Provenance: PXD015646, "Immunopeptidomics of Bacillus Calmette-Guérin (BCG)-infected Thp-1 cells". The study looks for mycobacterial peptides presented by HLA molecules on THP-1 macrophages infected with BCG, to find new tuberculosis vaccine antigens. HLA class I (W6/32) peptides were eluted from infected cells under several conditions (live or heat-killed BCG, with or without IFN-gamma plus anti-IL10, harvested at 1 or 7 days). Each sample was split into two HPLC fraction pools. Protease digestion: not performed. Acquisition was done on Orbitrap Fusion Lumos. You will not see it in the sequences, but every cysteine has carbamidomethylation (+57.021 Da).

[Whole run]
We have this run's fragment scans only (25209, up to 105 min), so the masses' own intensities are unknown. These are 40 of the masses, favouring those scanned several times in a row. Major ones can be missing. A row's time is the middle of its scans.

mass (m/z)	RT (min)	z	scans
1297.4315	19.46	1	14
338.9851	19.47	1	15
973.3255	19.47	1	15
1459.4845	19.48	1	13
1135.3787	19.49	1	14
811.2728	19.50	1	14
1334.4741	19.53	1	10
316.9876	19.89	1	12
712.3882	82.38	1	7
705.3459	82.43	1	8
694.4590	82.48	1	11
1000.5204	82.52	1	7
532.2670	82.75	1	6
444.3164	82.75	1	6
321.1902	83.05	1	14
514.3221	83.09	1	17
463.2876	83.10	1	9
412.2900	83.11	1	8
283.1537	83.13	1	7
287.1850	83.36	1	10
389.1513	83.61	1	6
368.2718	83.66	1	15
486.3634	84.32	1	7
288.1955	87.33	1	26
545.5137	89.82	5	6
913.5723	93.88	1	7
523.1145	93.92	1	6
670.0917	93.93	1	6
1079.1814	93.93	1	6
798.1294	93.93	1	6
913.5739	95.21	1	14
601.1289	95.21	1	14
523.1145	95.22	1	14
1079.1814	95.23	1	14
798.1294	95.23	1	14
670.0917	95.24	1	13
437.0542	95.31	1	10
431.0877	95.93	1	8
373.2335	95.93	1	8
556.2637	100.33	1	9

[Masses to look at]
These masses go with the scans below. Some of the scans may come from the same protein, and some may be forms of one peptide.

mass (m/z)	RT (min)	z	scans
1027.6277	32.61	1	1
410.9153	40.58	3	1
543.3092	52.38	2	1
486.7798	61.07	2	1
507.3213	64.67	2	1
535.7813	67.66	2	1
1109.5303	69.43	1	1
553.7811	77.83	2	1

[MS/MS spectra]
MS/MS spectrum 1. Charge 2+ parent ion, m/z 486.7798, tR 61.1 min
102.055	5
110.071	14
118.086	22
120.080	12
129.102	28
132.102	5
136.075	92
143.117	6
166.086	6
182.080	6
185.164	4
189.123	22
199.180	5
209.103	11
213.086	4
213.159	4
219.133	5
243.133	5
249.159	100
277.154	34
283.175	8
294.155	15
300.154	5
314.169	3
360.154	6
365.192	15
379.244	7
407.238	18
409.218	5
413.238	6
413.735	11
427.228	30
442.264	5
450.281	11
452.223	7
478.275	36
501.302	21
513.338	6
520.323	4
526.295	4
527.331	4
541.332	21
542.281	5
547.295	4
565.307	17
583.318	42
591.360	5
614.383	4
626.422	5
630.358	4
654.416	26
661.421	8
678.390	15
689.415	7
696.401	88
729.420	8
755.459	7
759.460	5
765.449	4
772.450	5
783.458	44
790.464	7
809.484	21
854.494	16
Fragment matches: 132.102 = y1 +L, 219.133 = y2 +S, 427.228 = y4 +HA, 526.295 = y5 +V, 583.318 = y6 +G, 696.401 = y7 +I, 809.484 = y8 +L, 277.154 = b2 +YL, 409.218 = y4-H2O, 565.307 = y6-H2O, 678.390 = y7-H2O, 249.159 = a2, 209.103 = internal HA, 294.155 = internal GVH, 365.192 = internal GVHA, 407.238 = internal IGVH, 110.071 = imm(H), 136.075 = imm(Y)
Candidates: {"YLIGVHASL": "99%"}
Protein: DENN domain-containing protein 1C (DENND1C, Q8IV53, Homo sapiens)

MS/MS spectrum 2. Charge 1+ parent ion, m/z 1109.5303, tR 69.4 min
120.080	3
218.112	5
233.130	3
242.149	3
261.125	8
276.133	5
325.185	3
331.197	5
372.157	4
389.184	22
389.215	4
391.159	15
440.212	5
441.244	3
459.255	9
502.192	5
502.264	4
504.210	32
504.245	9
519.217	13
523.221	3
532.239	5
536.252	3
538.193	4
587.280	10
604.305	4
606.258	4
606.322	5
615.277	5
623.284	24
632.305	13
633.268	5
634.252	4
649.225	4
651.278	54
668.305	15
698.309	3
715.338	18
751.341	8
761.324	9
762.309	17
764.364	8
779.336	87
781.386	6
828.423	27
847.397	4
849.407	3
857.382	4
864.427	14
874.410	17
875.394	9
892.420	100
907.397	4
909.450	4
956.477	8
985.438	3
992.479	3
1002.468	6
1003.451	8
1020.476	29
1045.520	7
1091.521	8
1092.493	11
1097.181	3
Fragment matches: 218.112 = y2 +QA, 331.197 = y3 +I, 459.255 = y4 +Q, 606.322 = y5 +F, 849.407 = y7 +QD, 261.125 = b2 +M[Oxidation]L, 389.184 = b3 +Q, 504.210 = b4 +D, 651.278 = b5 +F, 779.336 = b6 +Q, 892.420 = b7 +I, 1020.476 = b8 +Q, 441.244 = y4-H2O, 325.185 = b3-CH4SO, 440.212 = b4-CH4SO, 587.280 = b5-CH4SO, 633.268 = b5-H2O, 634.252 = b5-NH3, 715.338 = b6-CH4SO, 761.324 = b6-H2O, 762.309 = b6-NH3, 828.423 = b7-CH4SO, 874.410 = b7-H2O, 875.394 = b7-NH3, 956.477 = b8-CH4SO, 1002.468 = b8-H2O, 1003.451 = b8-NH3, 233.130 = a2, 623.284 = a5, 751.341 = a6, 864.427 = a7, 992.479 = a8, 1045.520 = precursor-CH4SO, 1091.521 = precursor-H2O, 1092.493 = precursor-NH3, 242.149 = internal LQ, 276.133 = internal FQ, 389.215 = internal FQI, 391.159 = internal QDF, 504.245 = internal LQDF, 519.217 = internal QDFQ, 120.080 = imm(F)
Candidates: {"M[Oxidation]LQDFQIQA": "99%"}
Protein: V-type proton ATPase subunit S1 (ATP6AP1, Q15904, Homo sapiens)

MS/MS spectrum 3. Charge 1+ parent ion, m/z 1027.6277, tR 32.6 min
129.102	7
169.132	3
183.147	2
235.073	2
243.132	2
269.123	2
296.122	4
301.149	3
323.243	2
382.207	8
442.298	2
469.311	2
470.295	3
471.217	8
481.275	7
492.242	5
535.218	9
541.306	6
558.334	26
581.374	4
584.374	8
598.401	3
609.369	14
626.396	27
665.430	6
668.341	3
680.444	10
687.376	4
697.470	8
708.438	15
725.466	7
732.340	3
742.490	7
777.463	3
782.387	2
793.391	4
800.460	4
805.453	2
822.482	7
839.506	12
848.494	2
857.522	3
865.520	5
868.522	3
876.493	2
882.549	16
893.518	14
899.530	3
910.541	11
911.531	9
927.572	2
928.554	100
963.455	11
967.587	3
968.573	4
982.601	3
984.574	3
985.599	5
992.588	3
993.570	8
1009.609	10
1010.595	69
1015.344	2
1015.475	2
Fragment matches: 558.334 = y5, 687.376 = y6 +E, 800.460 = y7 +L, 899.530 = y8 +V, 470.295 = b4, 626.396 = b5 +R, 725.466 = b6 +V, 839.506 = b7 +N, 910.541 = b8 +A, 541.306 = y5-NH3, 609.369 = b5-NH3, 708.438 = b6-NH3, 822.482 = b7-NH3, 893.518 = b8-NH3, 442.298 = a4, 598.401 = a5, 697.470 = a6, 882.549 = a8, 1009.609 = precursor-H2O, 1010.595 = precursor-NH3, 243.132 = internal LE
Candidates: {"KVLERVNAV": "99%"}
Protein: Proteasome activator complex subunit 2 (PSME2, Q9UL46, Homo sapiens)

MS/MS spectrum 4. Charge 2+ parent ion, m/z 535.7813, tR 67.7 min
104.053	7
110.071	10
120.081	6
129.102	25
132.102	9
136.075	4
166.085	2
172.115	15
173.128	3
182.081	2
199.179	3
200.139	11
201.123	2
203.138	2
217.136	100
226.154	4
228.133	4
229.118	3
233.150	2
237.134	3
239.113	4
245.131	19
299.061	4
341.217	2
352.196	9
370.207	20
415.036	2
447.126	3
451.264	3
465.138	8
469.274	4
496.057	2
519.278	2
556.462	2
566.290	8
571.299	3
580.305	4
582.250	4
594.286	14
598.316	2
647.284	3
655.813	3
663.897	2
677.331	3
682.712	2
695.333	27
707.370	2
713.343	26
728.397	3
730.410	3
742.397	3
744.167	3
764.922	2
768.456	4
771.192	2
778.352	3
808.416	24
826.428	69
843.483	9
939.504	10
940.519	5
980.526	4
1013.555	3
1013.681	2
Fragment matches: 132.102 = y1 +I, 233.150 = y2 +T, 370.207 = y3 +H, 469.274 = y4 +V, 598.316 = y5 +E, 713.343 = y6 +D, 826.428 = y7 +L, 939.504 = y8 +I, 245.131 = b2 +MI, 352.196 = y3-H2O, 451.264 = y4-H2O, 580.305 = y5-H2O, 695.333 = y6-H2O, 808.416 = y7-H2O, 217.136 = a2, 201.123 = internal LD-CO, 229.118 = internal LD, 237.134 = internal VH, 239.113 = internal HT, 104.053 = imm(M), 110.071 = imm(H)
Candidates: {"MILDEVHTI": "99%"}
Protein: General transcription and DNA repair factor IIH helicase/translocase subunit XPB (ERCC3, P19447, Homo sapiens)

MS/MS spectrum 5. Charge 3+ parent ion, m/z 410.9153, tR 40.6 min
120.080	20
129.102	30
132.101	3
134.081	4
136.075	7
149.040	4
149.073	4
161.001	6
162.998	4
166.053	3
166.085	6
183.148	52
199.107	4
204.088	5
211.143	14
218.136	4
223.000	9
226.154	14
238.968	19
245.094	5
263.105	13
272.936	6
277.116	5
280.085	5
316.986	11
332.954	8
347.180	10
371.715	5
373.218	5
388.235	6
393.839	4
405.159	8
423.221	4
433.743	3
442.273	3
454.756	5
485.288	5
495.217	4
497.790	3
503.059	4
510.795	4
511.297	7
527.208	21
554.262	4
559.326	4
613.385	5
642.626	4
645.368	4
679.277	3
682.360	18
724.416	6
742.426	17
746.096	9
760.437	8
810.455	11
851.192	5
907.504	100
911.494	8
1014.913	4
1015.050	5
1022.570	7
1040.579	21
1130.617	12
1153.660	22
Fragment matches: 166.085 = y1 +F, 423.221 = y3 +KE, 554.262 = y4 +M, 682.360 = y5 +K, 810.455 = y6 +K, 907.504 = y7 +P, 510.795 = y8²⁺ +I, 559.326 = y9²⁺ +P, 373.218 = y9³⁺, 211.143 = b2 +LP, 277.116 = y2-H2O, 183.148 = a2, 388.235 = internal KKM, 485.288 = internal PKKM, 613.385 = internal PKKMK, 742.426 = internal PKKMKE, 120.080 = imm(F)
Candidates: {"LPIPKKMKEF": "99%"}
Protein: WD repeat and SOCS box-containing protein 2 (WSB2, Q9NYS7, Homo sapiens)

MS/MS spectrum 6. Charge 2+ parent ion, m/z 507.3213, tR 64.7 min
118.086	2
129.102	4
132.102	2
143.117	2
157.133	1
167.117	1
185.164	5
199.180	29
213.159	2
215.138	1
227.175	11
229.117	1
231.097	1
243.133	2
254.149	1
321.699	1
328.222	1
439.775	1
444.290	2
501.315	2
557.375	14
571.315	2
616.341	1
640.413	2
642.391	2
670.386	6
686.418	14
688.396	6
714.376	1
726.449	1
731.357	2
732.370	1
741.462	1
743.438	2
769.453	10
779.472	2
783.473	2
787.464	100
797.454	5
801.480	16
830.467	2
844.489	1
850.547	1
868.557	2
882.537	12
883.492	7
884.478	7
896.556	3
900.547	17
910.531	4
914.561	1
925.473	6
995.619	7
Fragment matches: 118.086 = y1 +V, 444.290 = y4 +RAV, 557.375 = y5 +I, 686.418 = y6 +E, 787.464 = y7 +T, 900.547 = y8 +L, 227.175 = b2 +LL, 328.222 = b3 +T, 726.449 = b6 +EIR, 896.556 = b8 +AV, 769.453 = y7-H2O, 882.537 = y8-H2O, 779.472 = b7-H2O, 439.775 = b8-H2O²⁺, 199.180 = a2, 868.557 = a8, 215.138 = internal LT, 231.097 = internal TE, 243.133 = internal EI
Candidates: {"LLTEIRAVV": "99%"}
Protein: Serine/threonine-protein kinase 17A (STK17A, Q9UEE5, Homo sapiens)

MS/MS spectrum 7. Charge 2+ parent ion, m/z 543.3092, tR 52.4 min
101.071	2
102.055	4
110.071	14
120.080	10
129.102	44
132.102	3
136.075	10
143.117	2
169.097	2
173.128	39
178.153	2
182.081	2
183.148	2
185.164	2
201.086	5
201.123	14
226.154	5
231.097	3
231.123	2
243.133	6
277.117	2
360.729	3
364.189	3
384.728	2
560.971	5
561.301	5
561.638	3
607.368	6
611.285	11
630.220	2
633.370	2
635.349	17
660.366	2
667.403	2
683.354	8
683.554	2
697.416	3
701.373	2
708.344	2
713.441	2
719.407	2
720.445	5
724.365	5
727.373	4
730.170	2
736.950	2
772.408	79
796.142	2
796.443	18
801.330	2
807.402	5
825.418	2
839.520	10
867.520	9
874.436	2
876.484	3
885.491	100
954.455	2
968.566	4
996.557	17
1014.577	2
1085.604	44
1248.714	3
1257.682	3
Fragment matches: 635.349 = y5, 772.408 = y6 +H, 885.491 = y7 +I, 201.123 = b2 +SI, 607.368 = b5 +IHR, 720.445 = b6 +L, 360.729 = b6²⁺, 867.520 = b7 +F, 996.557 = b8 +E, 201.086 = y2-H2O, 173.128 = a2, 839.520 = a7, 968.566 = a8, 1085.604 = precursor, 277.117 = internal FE, 102.055 = imm(E), 110.071 = imm(H), 120.080 = imm(F)
Candidates: {"SIIHRLFEA": "99%"}
Protein: DENN domain-containing protein 3 (DENND3, A2RUS2, Homo sapiens)

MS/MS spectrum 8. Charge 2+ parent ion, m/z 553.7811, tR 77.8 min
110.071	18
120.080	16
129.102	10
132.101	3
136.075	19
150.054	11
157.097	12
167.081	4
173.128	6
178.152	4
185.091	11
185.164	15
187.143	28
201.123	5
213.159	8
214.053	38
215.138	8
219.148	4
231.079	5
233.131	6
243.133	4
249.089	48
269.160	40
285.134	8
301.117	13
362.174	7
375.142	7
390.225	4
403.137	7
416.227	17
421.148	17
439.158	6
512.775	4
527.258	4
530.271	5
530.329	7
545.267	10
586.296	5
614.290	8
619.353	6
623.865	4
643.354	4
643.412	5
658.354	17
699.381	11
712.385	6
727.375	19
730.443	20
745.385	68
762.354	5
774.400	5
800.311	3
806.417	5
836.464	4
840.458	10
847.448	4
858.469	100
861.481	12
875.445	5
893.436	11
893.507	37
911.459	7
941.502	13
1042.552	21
Fragment matches: 132.101 = y1 +L, 269.160 = y2 +H, 416.227 = y3 +F, 545.267 = y4 +E, 658.354 = y5 +L, 745.385 = y6 +S, 858.469 = y7 +L, 249.089 = b2 +TM[Oxidation], 362.174 = b3 +L, 527.258 = y4-H2O, 727.375 = y6-H2O, 840.458 = y7-H2O, 941.502 = y8-CH4SO, 185.091 = b2-CH4SO, 231.079 = b2-H2O, 774.400 = b7-CH4SO, 911.459 = b8-CH4SO, 173.128 = internal LS-CO, 201.123 = internal LS, 215.138 = internal LE-CO, 243.133 = internal LE, 285.134 = internal FH, 110.071 = imm(H), 120.080 = imm(F)
Candidates: {"TM[Oxidation]LSLEFHL": "99%"}
Protein: Protection of telomeres protein 1 (POT1, Q9NUX5, Homo sapiens)

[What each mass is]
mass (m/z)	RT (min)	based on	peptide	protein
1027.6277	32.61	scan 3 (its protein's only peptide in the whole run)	KVLERVNAV	PSME2 (rests on one peptide)
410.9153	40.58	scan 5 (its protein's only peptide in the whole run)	LPIPKKMKEF	WSB2 (rests on one peptide)
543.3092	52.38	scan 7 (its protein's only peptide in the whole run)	SIIHRLFEA	DENND3 (rests on one peptide)
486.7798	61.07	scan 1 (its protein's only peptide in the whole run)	YLIGVHASL	DENND1C (rests on one peptide)
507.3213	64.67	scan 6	LLTEIRAVV	STK17A
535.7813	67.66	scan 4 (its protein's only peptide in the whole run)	MILDEVHTI	ERCC3 (rests on one peptide)
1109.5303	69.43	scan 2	M[Oxidation]LQDFQIQA	ATP6AP1
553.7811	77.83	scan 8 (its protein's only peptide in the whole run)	TM[Oxidation]LSLEFHL	POT1 (rests on one peptide)